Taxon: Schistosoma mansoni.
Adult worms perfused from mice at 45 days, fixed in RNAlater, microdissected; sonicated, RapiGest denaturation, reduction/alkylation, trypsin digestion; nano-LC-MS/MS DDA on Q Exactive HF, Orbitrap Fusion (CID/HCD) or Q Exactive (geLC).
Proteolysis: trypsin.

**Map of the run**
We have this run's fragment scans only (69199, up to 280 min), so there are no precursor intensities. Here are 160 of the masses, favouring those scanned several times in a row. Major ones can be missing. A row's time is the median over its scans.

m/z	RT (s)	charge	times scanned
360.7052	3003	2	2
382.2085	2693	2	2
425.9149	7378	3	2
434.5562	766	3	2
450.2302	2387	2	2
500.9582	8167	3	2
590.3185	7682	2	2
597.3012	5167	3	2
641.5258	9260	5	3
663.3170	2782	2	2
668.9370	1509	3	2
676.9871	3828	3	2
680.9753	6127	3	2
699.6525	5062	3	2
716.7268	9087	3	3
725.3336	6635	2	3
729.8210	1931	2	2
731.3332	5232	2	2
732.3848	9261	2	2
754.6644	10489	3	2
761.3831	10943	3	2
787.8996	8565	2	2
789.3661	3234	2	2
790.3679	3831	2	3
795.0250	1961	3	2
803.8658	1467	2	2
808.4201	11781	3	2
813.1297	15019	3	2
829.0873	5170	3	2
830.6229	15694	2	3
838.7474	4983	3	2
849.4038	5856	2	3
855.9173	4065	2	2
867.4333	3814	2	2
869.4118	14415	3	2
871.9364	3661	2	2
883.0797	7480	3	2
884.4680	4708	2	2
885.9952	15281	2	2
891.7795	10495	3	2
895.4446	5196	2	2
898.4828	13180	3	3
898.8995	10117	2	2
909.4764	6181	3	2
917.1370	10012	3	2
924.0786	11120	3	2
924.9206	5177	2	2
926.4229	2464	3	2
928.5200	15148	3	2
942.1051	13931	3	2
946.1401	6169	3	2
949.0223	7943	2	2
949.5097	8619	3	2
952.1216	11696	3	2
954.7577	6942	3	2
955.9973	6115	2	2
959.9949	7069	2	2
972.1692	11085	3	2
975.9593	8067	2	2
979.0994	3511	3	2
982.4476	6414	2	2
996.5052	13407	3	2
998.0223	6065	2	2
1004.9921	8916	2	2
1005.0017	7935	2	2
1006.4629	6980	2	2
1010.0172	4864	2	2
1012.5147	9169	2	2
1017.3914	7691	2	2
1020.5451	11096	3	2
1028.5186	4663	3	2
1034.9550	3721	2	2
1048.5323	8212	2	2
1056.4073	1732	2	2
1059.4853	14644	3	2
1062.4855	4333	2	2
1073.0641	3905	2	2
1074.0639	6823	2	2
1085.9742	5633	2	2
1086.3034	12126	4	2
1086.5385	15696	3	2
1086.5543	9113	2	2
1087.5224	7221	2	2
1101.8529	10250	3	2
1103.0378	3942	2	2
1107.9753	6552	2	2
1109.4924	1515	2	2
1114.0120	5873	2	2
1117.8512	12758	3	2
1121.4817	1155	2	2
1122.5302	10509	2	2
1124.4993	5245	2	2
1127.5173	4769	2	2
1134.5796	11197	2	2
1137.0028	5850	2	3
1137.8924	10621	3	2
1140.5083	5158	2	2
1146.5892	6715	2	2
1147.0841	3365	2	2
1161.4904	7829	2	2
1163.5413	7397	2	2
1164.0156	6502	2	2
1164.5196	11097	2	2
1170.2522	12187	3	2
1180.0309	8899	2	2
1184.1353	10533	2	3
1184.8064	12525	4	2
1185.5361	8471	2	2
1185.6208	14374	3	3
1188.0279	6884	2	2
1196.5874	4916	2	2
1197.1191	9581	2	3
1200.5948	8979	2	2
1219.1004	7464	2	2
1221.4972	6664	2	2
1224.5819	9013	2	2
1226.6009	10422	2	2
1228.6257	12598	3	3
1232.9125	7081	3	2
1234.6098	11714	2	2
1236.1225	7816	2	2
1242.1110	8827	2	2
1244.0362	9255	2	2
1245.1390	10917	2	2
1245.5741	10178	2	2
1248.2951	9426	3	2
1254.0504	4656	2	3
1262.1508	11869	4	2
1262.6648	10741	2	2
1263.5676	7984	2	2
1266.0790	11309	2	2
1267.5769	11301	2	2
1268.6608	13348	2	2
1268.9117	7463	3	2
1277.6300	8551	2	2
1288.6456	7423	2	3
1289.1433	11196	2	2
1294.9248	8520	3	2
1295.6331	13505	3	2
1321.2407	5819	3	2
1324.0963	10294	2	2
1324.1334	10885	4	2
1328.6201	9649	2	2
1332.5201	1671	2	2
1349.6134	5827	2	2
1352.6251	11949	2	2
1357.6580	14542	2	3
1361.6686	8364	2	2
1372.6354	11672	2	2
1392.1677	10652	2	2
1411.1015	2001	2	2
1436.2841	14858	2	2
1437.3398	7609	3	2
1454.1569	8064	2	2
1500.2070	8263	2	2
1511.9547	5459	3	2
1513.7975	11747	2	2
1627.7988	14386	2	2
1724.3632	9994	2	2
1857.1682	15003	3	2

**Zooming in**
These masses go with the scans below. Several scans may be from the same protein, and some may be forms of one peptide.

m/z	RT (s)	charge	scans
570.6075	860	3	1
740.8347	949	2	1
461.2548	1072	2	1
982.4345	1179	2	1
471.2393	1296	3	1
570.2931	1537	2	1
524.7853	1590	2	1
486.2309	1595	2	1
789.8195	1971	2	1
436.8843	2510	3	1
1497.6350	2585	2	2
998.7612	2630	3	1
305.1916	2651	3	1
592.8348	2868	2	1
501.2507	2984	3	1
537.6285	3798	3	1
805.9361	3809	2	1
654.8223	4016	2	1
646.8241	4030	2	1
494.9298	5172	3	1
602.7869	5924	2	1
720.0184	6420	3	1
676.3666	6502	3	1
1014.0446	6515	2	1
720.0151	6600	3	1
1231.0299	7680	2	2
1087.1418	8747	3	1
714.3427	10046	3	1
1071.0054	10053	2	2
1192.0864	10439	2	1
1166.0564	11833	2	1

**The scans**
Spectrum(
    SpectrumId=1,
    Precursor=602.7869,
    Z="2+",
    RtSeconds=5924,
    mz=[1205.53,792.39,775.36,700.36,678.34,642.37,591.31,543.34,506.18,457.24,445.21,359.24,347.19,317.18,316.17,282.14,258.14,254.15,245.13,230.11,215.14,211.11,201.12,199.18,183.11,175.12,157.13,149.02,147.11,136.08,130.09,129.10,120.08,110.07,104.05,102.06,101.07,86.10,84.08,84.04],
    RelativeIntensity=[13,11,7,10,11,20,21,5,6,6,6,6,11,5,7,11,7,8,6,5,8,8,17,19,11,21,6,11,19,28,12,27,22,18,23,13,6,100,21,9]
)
Peaks accounted for: 147.11 y1, 347.19 y3, 591.31 y5, 678.34 y6, 792.39 y7, 282.14 b3, 129.10 y1-H2O, 130.09 y1-NH3, 258.14 y2-H2O, 775.36 y7-NH3, 254.15 a3, 316.17 internal PFA, 445.21 internal PFAE, 84.08 Imm-K-NH3, 101.07 Imm-Q, 102.06 Imm-E, 104.05 Imm-M, 120.08 Imm-F
Candidate: [-17.0265]-QAVMNSPFAEK
Confidence: 0.98
Protein: Putative heat shock protein (A0A3Q0KHG3)

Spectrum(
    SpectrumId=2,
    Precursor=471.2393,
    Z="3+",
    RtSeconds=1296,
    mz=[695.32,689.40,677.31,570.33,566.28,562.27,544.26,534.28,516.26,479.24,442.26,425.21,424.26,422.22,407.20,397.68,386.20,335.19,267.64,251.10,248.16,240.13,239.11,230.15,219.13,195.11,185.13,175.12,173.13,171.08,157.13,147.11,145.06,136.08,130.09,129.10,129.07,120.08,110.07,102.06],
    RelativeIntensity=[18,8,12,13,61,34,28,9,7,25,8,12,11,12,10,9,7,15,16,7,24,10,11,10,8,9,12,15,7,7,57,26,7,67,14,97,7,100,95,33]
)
Peaks accounted for: 147.11 y1, 248.16 y2, 335.19 y3, 422.22 y4, 479.24 y5, 566.28 y6, 695.32 y7, 185.13 b2, 442.26 b4, 570.33 b5, 129.10 y1-H2O, 130.09 y1-NH3, 230.15 y2-H2O, 677.31 y7-H2O, 424.26 b4-H2O, 157.13 a2, 145.06 internal SG, 386.20 internal KEQ, 102.06 Imm-E, 120.08 Imm-F
Candidate: ALKEQFESGSSTK
Confidence: 0.99
Protein: Putative heat shock protein (A0A3Q0KHG3)

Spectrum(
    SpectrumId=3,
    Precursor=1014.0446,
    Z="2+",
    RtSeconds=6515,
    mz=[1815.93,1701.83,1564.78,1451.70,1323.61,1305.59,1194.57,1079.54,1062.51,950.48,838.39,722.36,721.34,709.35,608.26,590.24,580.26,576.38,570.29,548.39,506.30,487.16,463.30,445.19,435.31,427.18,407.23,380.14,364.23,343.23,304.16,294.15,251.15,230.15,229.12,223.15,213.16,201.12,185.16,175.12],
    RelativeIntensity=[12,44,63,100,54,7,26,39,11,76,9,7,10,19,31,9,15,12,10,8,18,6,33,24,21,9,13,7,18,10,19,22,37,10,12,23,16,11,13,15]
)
Peaks accounted for: 175.12 y1, 304.16 y2, 709.35 y5, 838.39 y6, 1079.54 y8, 1194.57 y9, 1323.61 y10, 1451.70 y11, 1564.78 y12, 1701.83 y13, 213.16 b2, 463.30 b4, 576.38 b5, 1062.51 y8-NH3, 1305.59 y10-H2O, 185.16 a2, 435.31 a4, 548.39 a5, 223.15 internal LH-CO, 251.15 internal LH, 364.23 internal ILH
Candidate: VILHLKEDQLEYLEER
Confidence: 0.99
Protein: Putative heat shock protein (A0A3Q0KHG3)

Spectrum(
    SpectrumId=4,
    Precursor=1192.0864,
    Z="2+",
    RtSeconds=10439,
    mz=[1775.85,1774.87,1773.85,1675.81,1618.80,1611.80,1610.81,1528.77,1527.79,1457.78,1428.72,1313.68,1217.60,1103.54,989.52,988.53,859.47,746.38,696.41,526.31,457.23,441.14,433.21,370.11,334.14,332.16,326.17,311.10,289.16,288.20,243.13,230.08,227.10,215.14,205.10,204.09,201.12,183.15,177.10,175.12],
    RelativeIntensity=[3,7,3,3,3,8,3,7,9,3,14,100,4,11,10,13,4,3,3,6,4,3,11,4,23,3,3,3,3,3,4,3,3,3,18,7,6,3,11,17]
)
Peaks accounted for: 175.12 y1, 288.20 y2, 526.31 y4, 696.41 y6, 859.47 y7, 988.53 y8, 1103.54 y9, 1313.68 y11, 1428.72 y12, 1527.79 y13, 205.10 b2, 334.14 b3, 433.21 b4, 1610.81 y14-CH4SO, 177.10 a2, 201.12 internal VT, 311.10 internal YM[+15.9949], 326.17 internal DPI
Candidate: GFEVLYM[+15.9949]VDPIDEYAVTHLR
Confidence: 0.99
Protein: Putative heat shock protein (A0A3Q0KHG3)

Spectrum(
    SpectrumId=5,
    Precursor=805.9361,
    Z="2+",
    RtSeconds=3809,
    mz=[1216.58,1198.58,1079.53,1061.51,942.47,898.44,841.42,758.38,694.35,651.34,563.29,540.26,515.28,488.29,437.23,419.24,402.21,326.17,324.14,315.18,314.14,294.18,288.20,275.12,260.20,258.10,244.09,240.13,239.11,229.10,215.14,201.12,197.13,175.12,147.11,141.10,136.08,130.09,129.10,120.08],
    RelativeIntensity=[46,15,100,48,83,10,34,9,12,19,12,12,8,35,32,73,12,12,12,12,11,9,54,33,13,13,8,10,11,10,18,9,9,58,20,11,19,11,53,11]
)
Peaks accounted for: 147.11 y1, 260.20 y2, 488.29 y4, 129.10 y1-H2O, 130.09 y1-NH3, 240.13 b2-NH3, 136.08 Imm-Y
Candidate: KQLELNPYHPMIK
Confidence: 0.90
Protein: Putative heat shock protein (A0A3Q0KHG3)

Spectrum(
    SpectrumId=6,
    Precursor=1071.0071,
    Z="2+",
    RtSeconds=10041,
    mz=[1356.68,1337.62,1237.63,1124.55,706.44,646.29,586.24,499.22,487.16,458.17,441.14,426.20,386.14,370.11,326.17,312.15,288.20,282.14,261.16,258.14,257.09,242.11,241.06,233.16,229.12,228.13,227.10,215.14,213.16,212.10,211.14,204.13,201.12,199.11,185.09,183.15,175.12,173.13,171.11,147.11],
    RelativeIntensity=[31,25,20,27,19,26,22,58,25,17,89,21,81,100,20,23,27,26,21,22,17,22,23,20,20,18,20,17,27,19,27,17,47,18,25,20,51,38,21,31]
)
Peaks accounted for: 1124.55 y9, 1237.63 y10, 257.09 b2, 386.14 b3, 499.22 b4, 646.29 b5
Candidate: C[+39.9949]IELFEEIAEDKENYKK
Confidence: 0.40
Protein: Putative heat shock protein (A0A3Q0KHG3), if the peptide is right

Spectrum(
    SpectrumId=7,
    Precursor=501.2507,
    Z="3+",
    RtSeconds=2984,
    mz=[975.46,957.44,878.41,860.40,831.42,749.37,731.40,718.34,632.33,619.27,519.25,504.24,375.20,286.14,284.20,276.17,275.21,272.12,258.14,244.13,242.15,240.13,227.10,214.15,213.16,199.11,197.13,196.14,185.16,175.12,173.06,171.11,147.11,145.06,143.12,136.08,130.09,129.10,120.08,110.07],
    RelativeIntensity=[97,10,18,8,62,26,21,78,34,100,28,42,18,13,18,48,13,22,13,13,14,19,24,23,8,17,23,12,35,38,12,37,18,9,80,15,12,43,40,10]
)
Peaks accounted for: 147.11 y1, 275.21 y2, 749.37 y6, 878.41 y7, 975.46 y8, 173.06 b2, 286.14 b3, 129.10 y1-H2O, 130.09 y1-NH3, 860.40 y7-H2O, 957.44 y8-H2O, 145.06 a2, 258.14 a3
Candidate: DGLQLPESEEEKK
Confidence: 0.99
Protein: Putative heat shock protein (A0A3Q0KHG3)

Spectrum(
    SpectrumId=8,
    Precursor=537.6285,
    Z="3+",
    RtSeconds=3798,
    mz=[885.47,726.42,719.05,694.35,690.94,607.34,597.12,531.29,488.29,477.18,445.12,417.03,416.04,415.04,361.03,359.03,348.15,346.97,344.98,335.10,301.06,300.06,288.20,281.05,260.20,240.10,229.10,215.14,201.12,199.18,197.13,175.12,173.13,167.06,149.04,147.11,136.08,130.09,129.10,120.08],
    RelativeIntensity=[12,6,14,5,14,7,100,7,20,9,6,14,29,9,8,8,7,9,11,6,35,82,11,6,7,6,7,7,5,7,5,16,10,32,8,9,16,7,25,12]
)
Same neutral mass as scan 5, at another charge and at about the same time. Recurring here: scan 5's y1, y2 and y4.
Peaks accounted for: 147.11 y1, 260.20 y2, 488.29 y4, 885.47 y7, 726.42 b6, 129.10 y1-H2O, 130.09 y1-NH3, 120.08 b2-H2O 2+, 136.08 Imm-Y
Candidate: KQLELNPYHPMIK
Confidence: 0.90
Protein: Putative heat shock protein (A0A3Q0KHG3)

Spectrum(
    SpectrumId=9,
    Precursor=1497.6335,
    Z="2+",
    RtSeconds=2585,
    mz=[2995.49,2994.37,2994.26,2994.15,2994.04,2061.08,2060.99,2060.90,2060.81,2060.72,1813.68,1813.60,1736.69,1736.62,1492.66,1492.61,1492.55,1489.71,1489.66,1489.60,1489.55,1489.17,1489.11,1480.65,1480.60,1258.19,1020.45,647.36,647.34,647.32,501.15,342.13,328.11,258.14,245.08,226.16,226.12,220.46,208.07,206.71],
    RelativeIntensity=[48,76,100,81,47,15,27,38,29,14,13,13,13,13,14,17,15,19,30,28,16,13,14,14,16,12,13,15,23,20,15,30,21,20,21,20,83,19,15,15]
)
Peaks accounted for: 647.34 y5, 1020.45 y8, 1492.61 y12, 1736.69 y14, 2060.90 y17, 258.14 y2-H2O, 342.13 b3-H2O, 1489.11 prec-NH3 2+, 2994.26 prec, 1489.60 prec-NH3 2+ isotope
Candidate: ETEESDDKPKVEDLDEDEEDENKEK
Confidence: 0.60
Protein: Putative heat shock protein (A0A3Q0KHG3), if the peptide is right

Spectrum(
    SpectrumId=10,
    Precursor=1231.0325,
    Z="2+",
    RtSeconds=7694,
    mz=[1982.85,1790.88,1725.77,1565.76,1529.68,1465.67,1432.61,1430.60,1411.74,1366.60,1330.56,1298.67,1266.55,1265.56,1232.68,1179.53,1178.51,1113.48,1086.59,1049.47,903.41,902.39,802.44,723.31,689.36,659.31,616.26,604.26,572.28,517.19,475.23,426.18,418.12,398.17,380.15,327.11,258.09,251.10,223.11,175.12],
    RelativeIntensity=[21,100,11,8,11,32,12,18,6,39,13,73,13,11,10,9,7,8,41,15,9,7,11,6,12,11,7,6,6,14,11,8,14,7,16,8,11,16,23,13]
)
Peaks accounted for: 175.12 y1, 723.31 y6, 1113.48 y9, 1430.60 y12, 1529.68 y13, 572.28 y5-CH4SO, 659.31 y6-CH4SO, 1049.47 y9-CH4SO, 1178.51 y10-CH4SO, 1265.56 y11-CH4SO, 1366.60 y12-CH4SO, 1465.67 y13-CH4SO, 1330.56 b12-H2O, 1266.55 y11-CH4SO isotope
Candidate: LTNSPC[+57.0215]C[+57.0215]VVTSEFGWSANM[+15.9949]ER
Confidence: 0.90
Protein: Putative heat shock protein (A0A3Q0KHG3)

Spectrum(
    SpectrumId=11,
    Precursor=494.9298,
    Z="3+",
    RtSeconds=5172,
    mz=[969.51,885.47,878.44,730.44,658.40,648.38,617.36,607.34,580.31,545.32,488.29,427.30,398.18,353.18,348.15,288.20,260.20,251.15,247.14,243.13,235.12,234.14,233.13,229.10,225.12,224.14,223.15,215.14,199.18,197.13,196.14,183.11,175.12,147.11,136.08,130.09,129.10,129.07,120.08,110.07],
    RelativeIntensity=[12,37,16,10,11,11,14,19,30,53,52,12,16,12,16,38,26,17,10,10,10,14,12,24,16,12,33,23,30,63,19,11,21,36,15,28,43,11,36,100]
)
Compared with scan 5, this peptide measures about 128.09 Da lighter. Shared peaks include that scan's y1, y2 and y4.
Peaks accounted for: 147.11 y1, 260.20 y2, 488.29 y4, 885.47 y7, 129.10 y1-H2O, 130.09 y1-NH3, 224.14 b2-H2O, 225.12 b2-NH3, 353.18 b3-H2O, 580.31 b5-H2O, 398.18 internal PYH, 110.07 Imm-H, 136.08 Imm-Y
Candidate: QLELNPYHPMIK
Confidence: 0.90
Protein: Putative heat shock protein (A0A3Q0KHG3)

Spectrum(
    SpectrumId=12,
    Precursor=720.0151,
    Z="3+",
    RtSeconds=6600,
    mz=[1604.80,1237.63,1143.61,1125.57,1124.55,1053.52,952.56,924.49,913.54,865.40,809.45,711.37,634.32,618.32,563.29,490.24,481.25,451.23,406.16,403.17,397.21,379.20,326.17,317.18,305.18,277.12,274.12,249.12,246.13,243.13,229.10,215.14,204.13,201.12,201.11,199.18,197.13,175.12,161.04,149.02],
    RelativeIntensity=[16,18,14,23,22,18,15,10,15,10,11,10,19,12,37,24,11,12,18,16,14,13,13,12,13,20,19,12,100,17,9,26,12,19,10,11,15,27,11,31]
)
Peaks accounted for: 809.45 y6, 924.49 y7, 1053.52 y8, 1124.55 y9, 1237.63 y10, 274.12 b2, 403.17 b3, 246.13 a2, 406.16 internal FEE
Candidate: C[+57.0215]IELFEEIAEDKENYKK
Confidence: 0.90
Protein: Putative heat shock protein (A0A3Q0KHG3)

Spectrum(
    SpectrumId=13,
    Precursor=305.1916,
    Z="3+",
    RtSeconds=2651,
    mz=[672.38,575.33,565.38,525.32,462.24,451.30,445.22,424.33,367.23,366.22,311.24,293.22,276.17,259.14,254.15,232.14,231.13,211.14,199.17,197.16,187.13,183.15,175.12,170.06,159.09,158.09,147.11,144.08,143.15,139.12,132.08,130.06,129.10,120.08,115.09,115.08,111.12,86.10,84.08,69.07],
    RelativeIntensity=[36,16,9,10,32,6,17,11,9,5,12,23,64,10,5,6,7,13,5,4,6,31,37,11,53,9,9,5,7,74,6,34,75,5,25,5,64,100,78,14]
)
Peaks accounted for: 175.12 y1, 276.17 y2, 462.24 y3, 575.33 y4, 672.38 y5, 158.09 y1-NH3, 259.14 y2-NH3, 445.22 y3-NH3, 311.24 a3, 183.15 internal PL-CO, 211.14 internal PL, 525.32 internal KPLW, 84.08 Imm-K-NH3, 86.10 Imm-L/I, 159.09 Imm-W
Candidate: LKPLWTR
Confidence: 0.99
Protein: Putative heat shock protein (A0A3Q0KHG3)

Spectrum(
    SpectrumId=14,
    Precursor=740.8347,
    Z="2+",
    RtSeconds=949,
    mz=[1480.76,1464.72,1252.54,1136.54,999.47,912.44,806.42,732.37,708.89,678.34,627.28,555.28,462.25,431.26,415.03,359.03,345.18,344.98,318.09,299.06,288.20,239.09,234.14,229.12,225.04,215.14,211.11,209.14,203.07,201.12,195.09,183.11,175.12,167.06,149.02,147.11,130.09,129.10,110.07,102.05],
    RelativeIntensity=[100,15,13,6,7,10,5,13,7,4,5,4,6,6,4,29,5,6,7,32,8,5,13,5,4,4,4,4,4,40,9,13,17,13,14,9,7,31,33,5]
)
Peaks accounted for: 147.11 y1, 234.14 y2, 462.25 y4, 806.42 y7, 1252.54 y11, 229.12 b2, 129.10 y1-H2O, 130.09 y1-NH3, 345.18 y3-H2O, 211.11 b2-H2O, 102.05 a1, 201.12 a2, 318.09 internal SDD
Candidate: EVSDDESEKVESK
Confidence: 0.90
Protein: Putative heat shock protein (A0A3Q0KHG3)

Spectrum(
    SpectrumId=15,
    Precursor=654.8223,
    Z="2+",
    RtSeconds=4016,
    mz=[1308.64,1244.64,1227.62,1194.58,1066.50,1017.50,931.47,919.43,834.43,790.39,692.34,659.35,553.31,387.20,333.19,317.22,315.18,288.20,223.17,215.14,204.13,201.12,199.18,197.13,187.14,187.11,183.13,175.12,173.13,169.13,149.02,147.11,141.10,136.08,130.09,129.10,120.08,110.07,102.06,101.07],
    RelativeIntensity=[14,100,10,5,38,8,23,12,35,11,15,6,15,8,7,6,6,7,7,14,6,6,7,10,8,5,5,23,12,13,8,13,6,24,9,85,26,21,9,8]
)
Peaks accounted for: 175.12 y1, 333.19 y3, 553.31 b5, 315.18 y3-H2O, 692.34 y6-CH4SO, 1017.50 y9-CH4SO, 1308.64 prec, 102.06 Imm-E, 120.08 Imm-F
Candidate: RAPIDM[+15.9949]FEGTR
Confidence: 0.90
Protein: Putative heat shock protein (A0A3Q0KHG3)
Probable co-eluting peptide: IKFEMEQNLR (2+, m/z 654.35): 288.20 y2, 659.35 y5, 790.39 y6, 919.43 y7, 1066.50 y8

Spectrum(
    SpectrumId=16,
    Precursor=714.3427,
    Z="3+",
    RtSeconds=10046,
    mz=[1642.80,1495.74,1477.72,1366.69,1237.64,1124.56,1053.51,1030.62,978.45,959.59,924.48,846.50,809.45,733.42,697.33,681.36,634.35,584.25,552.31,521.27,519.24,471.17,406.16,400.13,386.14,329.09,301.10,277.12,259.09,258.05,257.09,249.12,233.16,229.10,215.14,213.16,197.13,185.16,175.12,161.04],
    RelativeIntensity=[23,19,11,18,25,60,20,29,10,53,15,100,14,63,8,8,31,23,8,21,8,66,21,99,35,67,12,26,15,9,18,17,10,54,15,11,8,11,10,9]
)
Relative to scan 12, the neutral mass is about 17.02 Da lighter. Recurring here: scan 12's y6, y7, y8, y9 and y10.
Peaks accounted for: 552.31 y4, 681.36 y5, 809.45 y6, 924.48 y7, 1053.51 y8, 1124.56 y9, 1237.64 y10, 1366.69 y11, 1495.74 y12, 1642.80 y13, 257.09 b2, 386.14 b3, 1477.72 y12-H2O, 229.10 a2, 406.16 internal FEE, 519.24 internal ELFE
Candidate: C[+39.9949]IELFEEIAEDKENYKK
Confidence: 0.75
Protein: Putative heat shock protein (A0A3Q0KHG3), if the peptide is right

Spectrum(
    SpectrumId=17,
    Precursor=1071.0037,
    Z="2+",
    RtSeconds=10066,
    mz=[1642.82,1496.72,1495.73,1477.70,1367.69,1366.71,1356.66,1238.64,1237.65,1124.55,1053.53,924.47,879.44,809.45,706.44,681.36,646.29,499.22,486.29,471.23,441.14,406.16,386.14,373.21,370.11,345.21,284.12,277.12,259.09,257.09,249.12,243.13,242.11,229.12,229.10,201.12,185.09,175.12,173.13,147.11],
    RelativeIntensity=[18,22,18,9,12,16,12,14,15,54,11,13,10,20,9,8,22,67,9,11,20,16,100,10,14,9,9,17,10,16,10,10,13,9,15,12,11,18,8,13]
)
Compared with scan 12, this peptide measures about 17.03 Da lighter. Shared peaks include that scan's y6, y7, y8, y9 and y10. Shifted by that mass: scan 12's b2 to 257.09, b3 to 386.14.
Peaks accounted for: 147.11 y1, 681.36 y5, 809.45 y6, 924.47 y7, 1053.53 y8, 1124.55 y9, 1237.65 y10, 1366.71 y11, 1495.73 y12, 1642.82 y13, 257.09 b2, 386.14 b3, 499.22 b4, 646.29 b5, 1477.70 y12-H2O, 229.10 a2, 471.23 a4, 243.13 internal IE, 249.12 internal FE-CO, 259.09 internal EE, 277.12 internal FE, 406.16 internal FEE, 1496.72 y12 isotope
Candidate: C[+39.9949]IELFEEIAEDKENYKK
Confidence: 0.75
Protein: Putative heat shock protein (A0A3Q0KHG3), if the peptide is right

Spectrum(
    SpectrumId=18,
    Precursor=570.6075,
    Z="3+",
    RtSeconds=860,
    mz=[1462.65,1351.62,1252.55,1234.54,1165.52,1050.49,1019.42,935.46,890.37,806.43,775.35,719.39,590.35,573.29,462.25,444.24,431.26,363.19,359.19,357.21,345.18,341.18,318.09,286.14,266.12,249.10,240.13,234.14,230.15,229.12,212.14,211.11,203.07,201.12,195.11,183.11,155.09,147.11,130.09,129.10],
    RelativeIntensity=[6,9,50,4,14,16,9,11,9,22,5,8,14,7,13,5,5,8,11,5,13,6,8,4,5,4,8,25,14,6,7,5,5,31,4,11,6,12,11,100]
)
Relative to scan 14, the neutral mass is about 229.15 Da heavier. Shared peaks include scan 14's y1, y2, y4, y7 and y11.
Peaks accounted for: 147.11 y1, 234.14 y2, 363.19 y3, 462.25 y4, 590.35 y5, 719.39 y6, 806.43 y7, 935.46 y8, 1050.49 y9, 1165.52 y10, 1252.55 y11, 1351.62 y12, 230.15 b2, 359.19 b3, 775.35 b7, 129.10 y1-H2O, 130.09 y1-NH3, 345.18 y3-H2O, 444.24 y4-H2O, 1234.54 y11-H2O, 1462.65 y13-H2O, 212.14 b2-H2O, 341.18 b3-H2O, 201.12 internal EV-CO, 203.07 internal SD, 211.11 internal EV-H2O, 229.12 internal EV, 318.09 internal SDD, 357.21 internal KEV
Candidate: TKEVSDDESEKVESK
Confidence: 0.99
Protein: Putative heat shock protein (A0A3Q0KHG3)

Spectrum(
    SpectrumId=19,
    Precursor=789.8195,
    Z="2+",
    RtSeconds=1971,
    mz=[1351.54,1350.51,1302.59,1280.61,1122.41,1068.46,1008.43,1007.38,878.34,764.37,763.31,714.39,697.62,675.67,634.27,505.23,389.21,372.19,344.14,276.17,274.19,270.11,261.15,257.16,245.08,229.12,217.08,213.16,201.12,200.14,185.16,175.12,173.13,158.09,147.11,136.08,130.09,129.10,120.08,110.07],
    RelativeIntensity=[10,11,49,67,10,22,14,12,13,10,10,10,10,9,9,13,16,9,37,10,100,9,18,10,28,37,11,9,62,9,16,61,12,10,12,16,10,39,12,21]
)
Peaks accounted for: 147.11 y1, 261.15 y2, 505.23 y4, 634.27 y5, 763.31 y6, 878.34 y7, 1007.38 y8, 1122.41 y9, 1350.51 y11, 229.12 b2, 344.14 b3, 129.10 y1-H2O, 130.09 y1-NH3, 372.19 y3-H2O, 201.12 a2
Candidate: VEDLDEDEEDENK
Confidence: 0.99
Protein: Putative heat shock protein (A0A3Q0KHG3)

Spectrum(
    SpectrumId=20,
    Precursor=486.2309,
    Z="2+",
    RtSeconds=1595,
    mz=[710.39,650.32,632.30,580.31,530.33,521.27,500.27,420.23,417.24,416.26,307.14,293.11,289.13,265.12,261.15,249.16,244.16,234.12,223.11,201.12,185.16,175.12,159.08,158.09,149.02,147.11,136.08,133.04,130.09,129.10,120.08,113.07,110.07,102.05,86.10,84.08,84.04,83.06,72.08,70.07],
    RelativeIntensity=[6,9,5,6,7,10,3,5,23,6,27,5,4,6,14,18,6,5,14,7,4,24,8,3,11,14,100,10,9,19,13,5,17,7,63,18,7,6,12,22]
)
Peaks accounted for: 147.11 y1, 307.14 y2, 420.23 y3, 521.27 y4, 650.32 y5, 159.08 b2, 129.10 y1-H2O, 130.09 y1-NH3, 289.13 y2-H2O, 632.30 y5-H2O, 265.12 internal YE-CO, 293.11 internal YE, 84.04 Imm-E-H2O, 84.08 Imm-K-NH3, 86.10 Imm-L/I, 102.05 Imm-E, 133.04 Imm-C(cam), 136.08 Imm-Y
Candidate: ASYETLC[+57.0215]K
Confidence: 0.99
Protein: Putative heat shock protein (A0A3Q0KHG3)

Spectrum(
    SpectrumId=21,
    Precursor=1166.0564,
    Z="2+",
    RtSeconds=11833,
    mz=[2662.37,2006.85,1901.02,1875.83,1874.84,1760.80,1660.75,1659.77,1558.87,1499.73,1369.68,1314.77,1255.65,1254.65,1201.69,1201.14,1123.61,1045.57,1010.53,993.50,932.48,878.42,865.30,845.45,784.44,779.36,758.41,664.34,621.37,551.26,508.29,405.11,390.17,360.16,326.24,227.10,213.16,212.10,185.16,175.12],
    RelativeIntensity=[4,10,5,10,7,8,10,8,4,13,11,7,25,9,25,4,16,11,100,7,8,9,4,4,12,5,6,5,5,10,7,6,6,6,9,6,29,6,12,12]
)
Peaks accounted for: 175.12 y1, 508.29 y4, 621.37 y5, 784.44 y6, 1010.53 y8, 1123.61 y9, 1254.65 y10, 1369.68 y11, 1874.84 y15, 213.16 b2, 326.24 b3, 993.50 y8-NH3, 185.16 a2, 227.10 internal PE, 360.16 internal IMD, 390.17 internal PEY, 405.11 internal C[+57.0215]ED, 1875.83 y15 isotope
Candidate: VLIMDTC[+57.0215]EDMIPEYLSFVR
Confidence: 0.99
Protein: Putative heat shock protein (A0A3Q0KHG3)

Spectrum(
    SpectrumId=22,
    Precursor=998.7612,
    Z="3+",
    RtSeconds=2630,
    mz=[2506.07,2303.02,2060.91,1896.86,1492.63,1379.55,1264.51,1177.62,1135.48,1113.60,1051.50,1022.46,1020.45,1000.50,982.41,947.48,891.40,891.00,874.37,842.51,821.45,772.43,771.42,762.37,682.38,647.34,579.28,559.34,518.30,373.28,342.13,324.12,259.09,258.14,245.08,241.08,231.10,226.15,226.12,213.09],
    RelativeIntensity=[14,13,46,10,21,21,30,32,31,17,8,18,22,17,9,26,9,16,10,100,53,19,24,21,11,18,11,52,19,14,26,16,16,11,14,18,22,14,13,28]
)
Peaks accounted for: 518.30 y4, 647.34 y5, 762.37 y6, 891.40 y7, 1020.45 y8, 1135.48 y9, 1264.51 y10, 1379.55 y11, 1492.63 y12, 2060.91 y17, 2506.07 y21, 231.10 b2, 258.14 y2-H2O, 874.37 y7-NH3, 1022.46 y17-NH3 2+, 213.09 b2-H2O, 342.13 b3-H2O, 226.15 internal KP, 241.08 internal EE-H2O, 245.08 internal ED, 259.09 internal EE, 682.38 internal PKVEDL
Candidate: ETEESDDKPKVEDLDEDEEDENKEK
Confidence: 0.99
Protein: Putative heat shock protein (A0A3Q0KHG3)

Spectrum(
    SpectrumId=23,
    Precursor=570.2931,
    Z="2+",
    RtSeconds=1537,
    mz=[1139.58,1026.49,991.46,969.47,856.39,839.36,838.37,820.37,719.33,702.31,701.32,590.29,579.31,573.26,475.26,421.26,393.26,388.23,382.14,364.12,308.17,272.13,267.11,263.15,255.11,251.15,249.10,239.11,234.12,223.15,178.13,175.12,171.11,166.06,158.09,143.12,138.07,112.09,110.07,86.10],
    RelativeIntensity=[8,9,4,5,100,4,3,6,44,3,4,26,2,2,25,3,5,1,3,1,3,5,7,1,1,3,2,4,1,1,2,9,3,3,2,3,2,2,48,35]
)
Peaks accounted for: 175.12 y1, 388.23 y3, 475.26 y4, 590.29 y5, 719.33 y6, 856.39 y7, 969.47 y8, 1026.49 y9, 171.11 b2, 421.26 b4, 158.09 y1-NH3, 272.13 y2-NH3, 573.26 y5-NH3, 701.32 y6-H2O, 702.31 y6-NH3, 838.37 y7-H2O, 839.36 y7-NH3, 143.12 a2, 393.26 a4, 1139.58 prec, 223.15 internal IH-CO, 239.11 internal HE-CO, 249.10 internal HE-H2O, 251.15 internal IH, 267.11 internal HE, 308.17 internal GIH, 364.12 internal HED-H2O, 382.14 internal HED, 86.10 Imm-L/I, 110.07 Imm-H, 112.09 Imm-R-NH3
Candidate: LGIHEDSVNR
Confidence: 0.99
Protein: Putative heat shock protein (A0A3Q0KHG3)

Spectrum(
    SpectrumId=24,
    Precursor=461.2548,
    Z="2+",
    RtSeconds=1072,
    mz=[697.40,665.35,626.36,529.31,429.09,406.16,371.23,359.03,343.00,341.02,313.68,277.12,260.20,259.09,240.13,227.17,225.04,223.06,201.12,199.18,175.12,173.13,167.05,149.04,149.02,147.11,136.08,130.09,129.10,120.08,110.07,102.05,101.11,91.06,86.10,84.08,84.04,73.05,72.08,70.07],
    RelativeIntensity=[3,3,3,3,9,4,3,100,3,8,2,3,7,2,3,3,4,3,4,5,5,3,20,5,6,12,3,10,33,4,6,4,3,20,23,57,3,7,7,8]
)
Peaks accounted for: 147.11 y1, 260.20 y2, 665.35 y5, 129.10 y1-H2O, 130.09 y1-NH3, 371.23 y3-H2O, 240.13 b2-NH3, 101.11 a1, 84.04 Imm-E-H2O, 84.08 Imm-K-NH3, 86.10 Imm-L/I, 102.05 Imm-E, 120.08 Imm-F
Candidate: KQFEELK
Confidence: 0.98
Protein: Putative heat shock protein (A0A3Q0KHG3)

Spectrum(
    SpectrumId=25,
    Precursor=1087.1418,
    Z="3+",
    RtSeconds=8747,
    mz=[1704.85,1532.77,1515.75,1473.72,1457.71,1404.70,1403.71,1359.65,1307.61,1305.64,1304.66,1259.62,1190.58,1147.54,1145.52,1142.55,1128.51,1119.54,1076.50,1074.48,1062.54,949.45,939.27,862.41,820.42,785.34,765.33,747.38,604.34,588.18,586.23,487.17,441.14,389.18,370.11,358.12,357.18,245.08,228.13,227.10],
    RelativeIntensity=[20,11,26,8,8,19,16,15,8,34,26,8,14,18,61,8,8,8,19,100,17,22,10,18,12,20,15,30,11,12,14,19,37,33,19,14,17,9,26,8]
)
Peaks accounted for: 747.38 y6, 862.41 y7, 1074.48 y9, 1145.52 y10, 1359.65 y12
Candidate: NNDDDQYIWESSAGGTFTIAPDDSEMPKR
Confidence: 0.60
Protein: Putative heat shock protein (A0A3Q0KHG3), if the peptide is right

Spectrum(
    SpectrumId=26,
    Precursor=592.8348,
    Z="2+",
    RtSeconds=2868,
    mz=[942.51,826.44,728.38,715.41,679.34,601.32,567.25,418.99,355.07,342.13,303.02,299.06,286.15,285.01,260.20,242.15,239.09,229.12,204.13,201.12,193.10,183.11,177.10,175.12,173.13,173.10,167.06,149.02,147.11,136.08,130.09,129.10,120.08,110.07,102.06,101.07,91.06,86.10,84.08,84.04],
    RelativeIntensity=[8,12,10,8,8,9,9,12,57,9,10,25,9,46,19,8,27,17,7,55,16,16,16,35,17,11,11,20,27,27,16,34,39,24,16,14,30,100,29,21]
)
Peaks accounted for: 147.11 y1, 260.20 y2, 715.41 y6, 229.12 b2, 129.10 y1-H2O, 130.09 y1-NH3, 826.44 y7-NH3, 102.06 a1, 201.12 a2, 84.04 Imm-E-H2O, 84.08 Imm-K-NH3, 86.10 Imm-L/I, 101.07 Imm-Q
Candidate: EVLQQNNVLK
Confidence: 0.90
Protein: Putative heat shock protein (A0A3Q0KHG3)

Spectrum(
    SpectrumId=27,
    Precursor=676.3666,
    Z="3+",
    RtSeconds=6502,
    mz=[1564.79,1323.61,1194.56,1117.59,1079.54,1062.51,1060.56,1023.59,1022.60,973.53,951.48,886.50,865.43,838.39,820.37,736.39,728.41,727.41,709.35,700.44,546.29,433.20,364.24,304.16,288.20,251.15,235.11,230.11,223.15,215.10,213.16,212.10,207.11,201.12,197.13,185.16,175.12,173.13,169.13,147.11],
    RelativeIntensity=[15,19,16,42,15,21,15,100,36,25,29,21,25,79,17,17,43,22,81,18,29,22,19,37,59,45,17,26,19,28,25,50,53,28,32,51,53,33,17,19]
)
Same neutral mass as scan 3, at another charge and at about the same time. Shared peaks include scan 3's y1, y2, y5, y6, y8, y9, y10 and y12.
Peaks accounted for: 175.12 y1, 304.16 y2, 433.20 y3, 546.29 y4, 709.35 y5, 838.39 y6, 951.48 y7, 1079.54 y8, 1194.56 y9, 1323.61 y10, 1564.79 y12, 213.16 b2, 1062.51 y8-NH3, 185.16 a2, 364.24 internal ILH
Candidate: VILHLKEDQLEYLEER
Confidence: 0.99
Protein: Putative heat shock protein (A0A3Q0KHG3)

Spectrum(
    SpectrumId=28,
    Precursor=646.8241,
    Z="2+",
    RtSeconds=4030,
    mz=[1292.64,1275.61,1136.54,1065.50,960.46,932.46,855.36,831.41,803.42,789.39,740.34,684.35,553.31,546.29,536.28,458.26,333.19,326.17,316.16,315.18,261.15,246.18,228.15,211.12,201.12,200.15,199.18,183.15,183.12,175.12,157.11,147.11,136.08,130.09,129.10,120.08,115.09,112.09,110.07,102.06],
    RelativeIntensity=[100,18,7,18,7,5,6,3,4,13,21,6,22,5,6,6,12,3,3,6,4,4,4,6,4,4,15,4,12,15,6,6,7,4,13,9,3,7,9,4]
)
Against scan 15, the neutral mass is about 16.00 Da lighter. Recurring here: scan 15's b5, y1 and y3.
Peaks accounted for: 175.12 y1, 333.19 y3, 740.34 y6, 855.36 y7, 1065.50 y9, 1136.54 y10, 228.15 b2, 553.31 b5, 684.35 b6, 831.41 b7, 960.46 b8, 157.11 y1-H2O, 315.18 y3-H2O, 316.16 y3-NH3, 211.12 b2-NH3, 536.28 b5-NH3, 200.15 a2, 803.42 a7, 932.46 a8, 1292.64 prec, 326.17 internal PID, 102.06 Imm-E, 112.09 Imm-R-NH3, 120.08 Imm-F
Candidate: RAPIDMFEGTR
Confidence: 0.99
Protein: Putative heat shock protein (A0A3Q0KHG3)

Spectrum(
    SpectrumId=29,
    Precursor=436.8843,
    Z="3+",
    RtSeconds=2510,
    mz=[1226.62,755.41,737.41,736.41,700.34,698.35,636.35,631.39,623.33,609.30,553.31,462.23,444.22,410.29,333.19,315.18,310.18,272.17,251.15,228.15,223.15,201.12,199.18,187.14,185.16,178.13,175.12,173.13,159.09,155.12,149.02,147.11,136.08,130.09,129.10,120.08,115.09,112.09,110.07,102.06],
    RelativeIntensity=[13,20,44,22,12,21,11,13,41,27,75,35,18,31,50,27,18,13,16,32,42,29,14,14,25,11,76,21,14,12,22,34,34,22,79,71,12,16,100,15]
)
Same neutral mass as scan 15, in a different charge state, but 25 min earlier. Shared peaks include that scan's b5, y1 and y3.
Peaks accounted for: 175.12 y1, 333.19 y3, 462.23 y4, 609.30 y5, 228.15 b2, 553.31 b5, 700.34 b6, 315.18 y3-H2O, 444.22 y4-H2O, 636.35 b6-CH4SO, 102.06 Imm-E, 112.09 Imm-R-NH3, 120.08 Imm-F
Candidate: RAPIDM[+15.9949]FEGTR
Confidence: 0.99
Protein: Putative heat shock protein (A0A3Q0KHG3)

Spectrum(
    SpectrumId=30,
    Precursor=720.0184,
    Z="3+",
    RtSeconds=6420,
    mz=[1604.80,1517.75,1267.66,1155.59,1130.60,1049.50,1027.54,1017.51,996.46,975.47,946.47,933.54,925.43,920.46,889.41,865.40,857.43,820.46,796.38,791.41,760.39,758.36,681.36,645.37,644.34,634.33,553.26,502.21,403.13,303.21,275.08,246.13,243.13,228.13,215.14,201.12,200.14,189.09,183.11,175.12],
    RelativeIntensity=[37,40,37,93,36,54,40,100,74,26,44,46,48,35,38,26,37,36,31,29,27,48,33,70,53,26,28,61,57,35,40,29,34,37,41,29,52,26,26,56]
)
Peaks accounted for: 553.26 y4, 681.36 y5, 796.38 y6, 925.43 y7, 996.46 y8, 644.34 b5, 791.41 b6, 920.46 b7, 1049.50 b8
Candidate: KC[+57.0215]IELFEEIAEDKENYK
Confidence: 0.99
Protein: Putative heat shock protein (A0A3Q0KHG3)

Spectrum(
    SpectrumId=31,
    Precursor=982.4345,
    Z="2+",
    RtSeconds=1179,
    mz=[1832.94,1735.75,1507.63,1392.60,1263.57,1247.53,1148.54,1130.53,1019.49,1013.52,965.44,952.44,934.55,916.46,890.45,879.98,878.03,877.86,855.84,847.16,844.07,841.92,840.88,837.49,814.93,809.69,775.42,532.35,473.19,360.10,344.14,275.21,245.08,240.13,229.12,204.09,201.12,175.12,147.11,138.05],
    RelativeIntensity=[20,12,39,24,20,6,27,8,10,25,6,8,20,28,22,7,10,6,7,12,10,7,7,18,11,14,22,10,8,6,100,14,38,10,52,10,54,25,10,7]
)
Compared with scan 19, the neutral mass is about 385.23 Da heavier. Shared peaks include scan 19's b2, b3 and y1. Shifted by that mass: scan 19's y4 to 890.45 (y7 here), y5 to 1019.49 (y8 here), y6 to 1148.54 (y9 here), y7 to 1263.57 (y10 here), y8 to 1392.60 (y11 here).
Peaks accounted for: 147.11 y1, 275.21 y2, 532.35 y4, 775.42 y6, 890.45 y7, 1019.49 y8, 1148.54 y9, 1263.57 y10, 1392.60 y11, 1507.63 y12, 1735.75 y14, 229.12 b2, 344.14 b3, 1130.53 y9-H2O, 201.12 a2, 245.08 internal ED, 360.10 internal DED, 473.19 internal EDLD
Candidate: VEDLDEDEEDENKEKK
Confidence: 0.99
Protein: Putative heat shock protein (A0A3Q0KHG3)

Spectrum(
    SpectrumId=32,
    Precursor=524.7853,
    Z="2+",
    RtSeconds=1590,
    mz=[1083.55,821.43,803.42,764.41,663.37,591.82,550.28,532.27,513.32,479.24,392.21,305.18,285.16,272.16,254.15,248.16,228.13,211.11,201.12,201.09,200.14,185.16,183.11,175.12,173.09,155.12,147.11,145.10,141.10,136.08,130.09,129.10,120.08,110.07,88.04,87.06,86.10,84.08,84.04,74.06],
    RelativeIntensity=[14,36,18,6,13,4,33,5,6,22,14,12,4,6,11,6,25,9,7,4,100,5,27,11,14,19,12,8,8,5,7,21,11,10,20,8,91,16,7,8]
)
Peaks accounted for: 147.11 y1, 248.16 y2, 305.18 y3, 392.21 y4, 479.24 y5, 550.28 y6, 663.37 y7, 764.41 y8, 821.43 y9, 228.13 b2, 285.16 b3, 129.10 y1-H2O, 130.09 y1-NH3, 532.27 y6-H2O, 803.42 y9-H2O, 211.11 b2-NH3, 87.06 a1, 200.14 a2, 254.15 internal LGT-H2O, 272.16 internal LGT, 74.06 Imm-T, 84.08 Imm-K-NH3, 86.10 Imm-L/I
Candidate: NLGTIASSGTK
Confidence: 0.99
Protein: Putative heat shock protein (A0A3Q0KHG3)

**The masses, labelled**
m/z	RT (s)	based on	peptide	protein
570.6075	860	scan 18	TKEVSDDESEKVESK	Putative heat shock protein (A0A3Q0KHG3)
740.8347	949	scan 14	EVSDDESEKVESK	Putative heat shock protein (A0A3Q0KHG3)
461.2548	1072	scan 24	KQFEELK	Putative heat shock protein (A0A3Q0KHG3)
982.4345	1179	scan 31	VEDLDEDEEDENKEKK	Putative heat shock protein (A0A3Q0KHG3)
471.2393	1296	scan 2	ALKEQFESGSSTK	Putative heat shock protein (A0A3Q0KHG3)
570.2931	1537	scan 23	LGIHEDSVNR	Putative heat shock protein (A0A3Q0KHG3)
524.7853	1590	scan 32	NLGTIASSGTK	Putative heat shock protein (A0A3Q0KHG3)
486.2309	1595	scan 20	ASYETLC[+57.0215]K	Putative heat shock protein (A0A3Q0KHG3)
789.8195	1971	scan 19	VEDLDEDEEDENK	Putative heat shock protein (A0A3Q0KHG3)
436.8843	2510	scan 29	RAPIDM[+15.9949]FEGTR	Putative heat shock protein (A0A3Q0KHG3)
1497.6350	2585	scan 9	ETEESDDKPKVEDLDEDEEDENKEK (uncertain)	Putative heat shock protein (A0A3Q0KHG3), if the peptide is right
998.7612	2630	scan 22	ETEESDDKPKVEDLDEDEEDENKEK	Putative heat shock protein (A0A3Q0KHG3)
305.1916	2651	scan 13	LKPLWTR	Putative heat shock protein (A0A3Q0KHG3)
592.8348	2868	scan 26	EVLQQNNVLK	Putative heat shock protein (A0A3Q0KHG3)
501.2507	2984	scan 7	DGLQLPESEEEKK	Putative heat shock protein (A0A3Q0KHG3)
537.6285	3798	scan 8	KQLELNPYHPMIK	Putative heat shock protein (A0A3Q0KHG3)
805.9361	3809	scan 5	KQLELNPYHPMIK	Putative heat shock protein (A0A3Q0KHG3)
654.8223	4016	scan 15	RAPIDM[+15.9949]FEGTR	Putative heat shock protein (A0A3Q0KHG3)
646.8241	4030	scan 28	RAPIDMFEGTR	Putative heat shock protein (A0A3Q0KHG3)
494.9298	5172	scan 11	QLELNPYHPMIK	Putative heat shock protein (A0A3Q0KHG3)
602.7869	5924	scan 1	[-17.0265]-QAVMNSPFAEK	Putative heat shock protein (A0A3Q0KHG3)
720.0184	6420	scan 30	KC[+57.0215]IELFEEIAEDKENYK	Putative heat shock protein (A0A3Q0KHG3)
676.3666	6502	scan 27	VILHLKEDQLEYLEER	Putative heat shock protein (A0A3Q0KHG3)
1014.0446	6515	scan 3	VILHLKEDQLEYLEER	Putative heat shock protein (A0A3Q0KHG3)
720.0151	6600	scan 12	C[+57.0215]IELFEEIAEDKENYKK	Putative heat shock protein (A0A3Q0KHG3)
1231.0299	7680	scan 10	LTNSPC[+57.0215]C[+57.0215]VVTSEFGWSANM[+15.9949]ER	Putative heat shock protein (A0A3Q0KHG3)
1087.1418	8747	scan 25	NNDDDQYIWESSAGGTFTIAPDDSEMPKR (uncertain)	Putative heat shock protein (A0A3Q0KHG3), if the peptide is right
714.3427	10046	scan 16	C[+39.9949]IELFEEIAEDKENYKK (uncertain)	Putative heat shock protein (A0A3Q0KHG3), if the peptide is right
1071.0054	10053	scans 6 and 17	C[+39.9949]IELFEEIAEDKENYKK (uncertain)	Putative heat shock protein (A0A3Q0KHG3), if the peptide is right
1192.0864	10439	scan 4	GFEVLYM[+15.9949]VDPIDEYAVTHLR	Putative heat shock protein (A0A3Q0KHG3)
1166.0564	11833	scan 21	VLIMDTC[+57.0215]EDMIPEYLSFVR	Putative heat shock protein (A0A3Q0KHG3)

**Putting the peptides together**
- Scans 1, 2, 3, 4, 5, 7, 8, 10, 11, 12, 13, 14, 15, 18, 19, 20, 21, 22, 23, 24, 26, 27, 28, 29, 30, 31 and 32: 23 peptides of Putative heat shock protein (A0A3Q0KHG3). These scans cover residues 100-110, 180-195, 221-261, 279-285, 332-342, 355-373, 388-397, 406-423, 434-443, 487-497, 502-521, 534-560, 579-599 and 619-644 of its 718 residues. Scans 6, 9, 16, 17 and 25 may belong here too.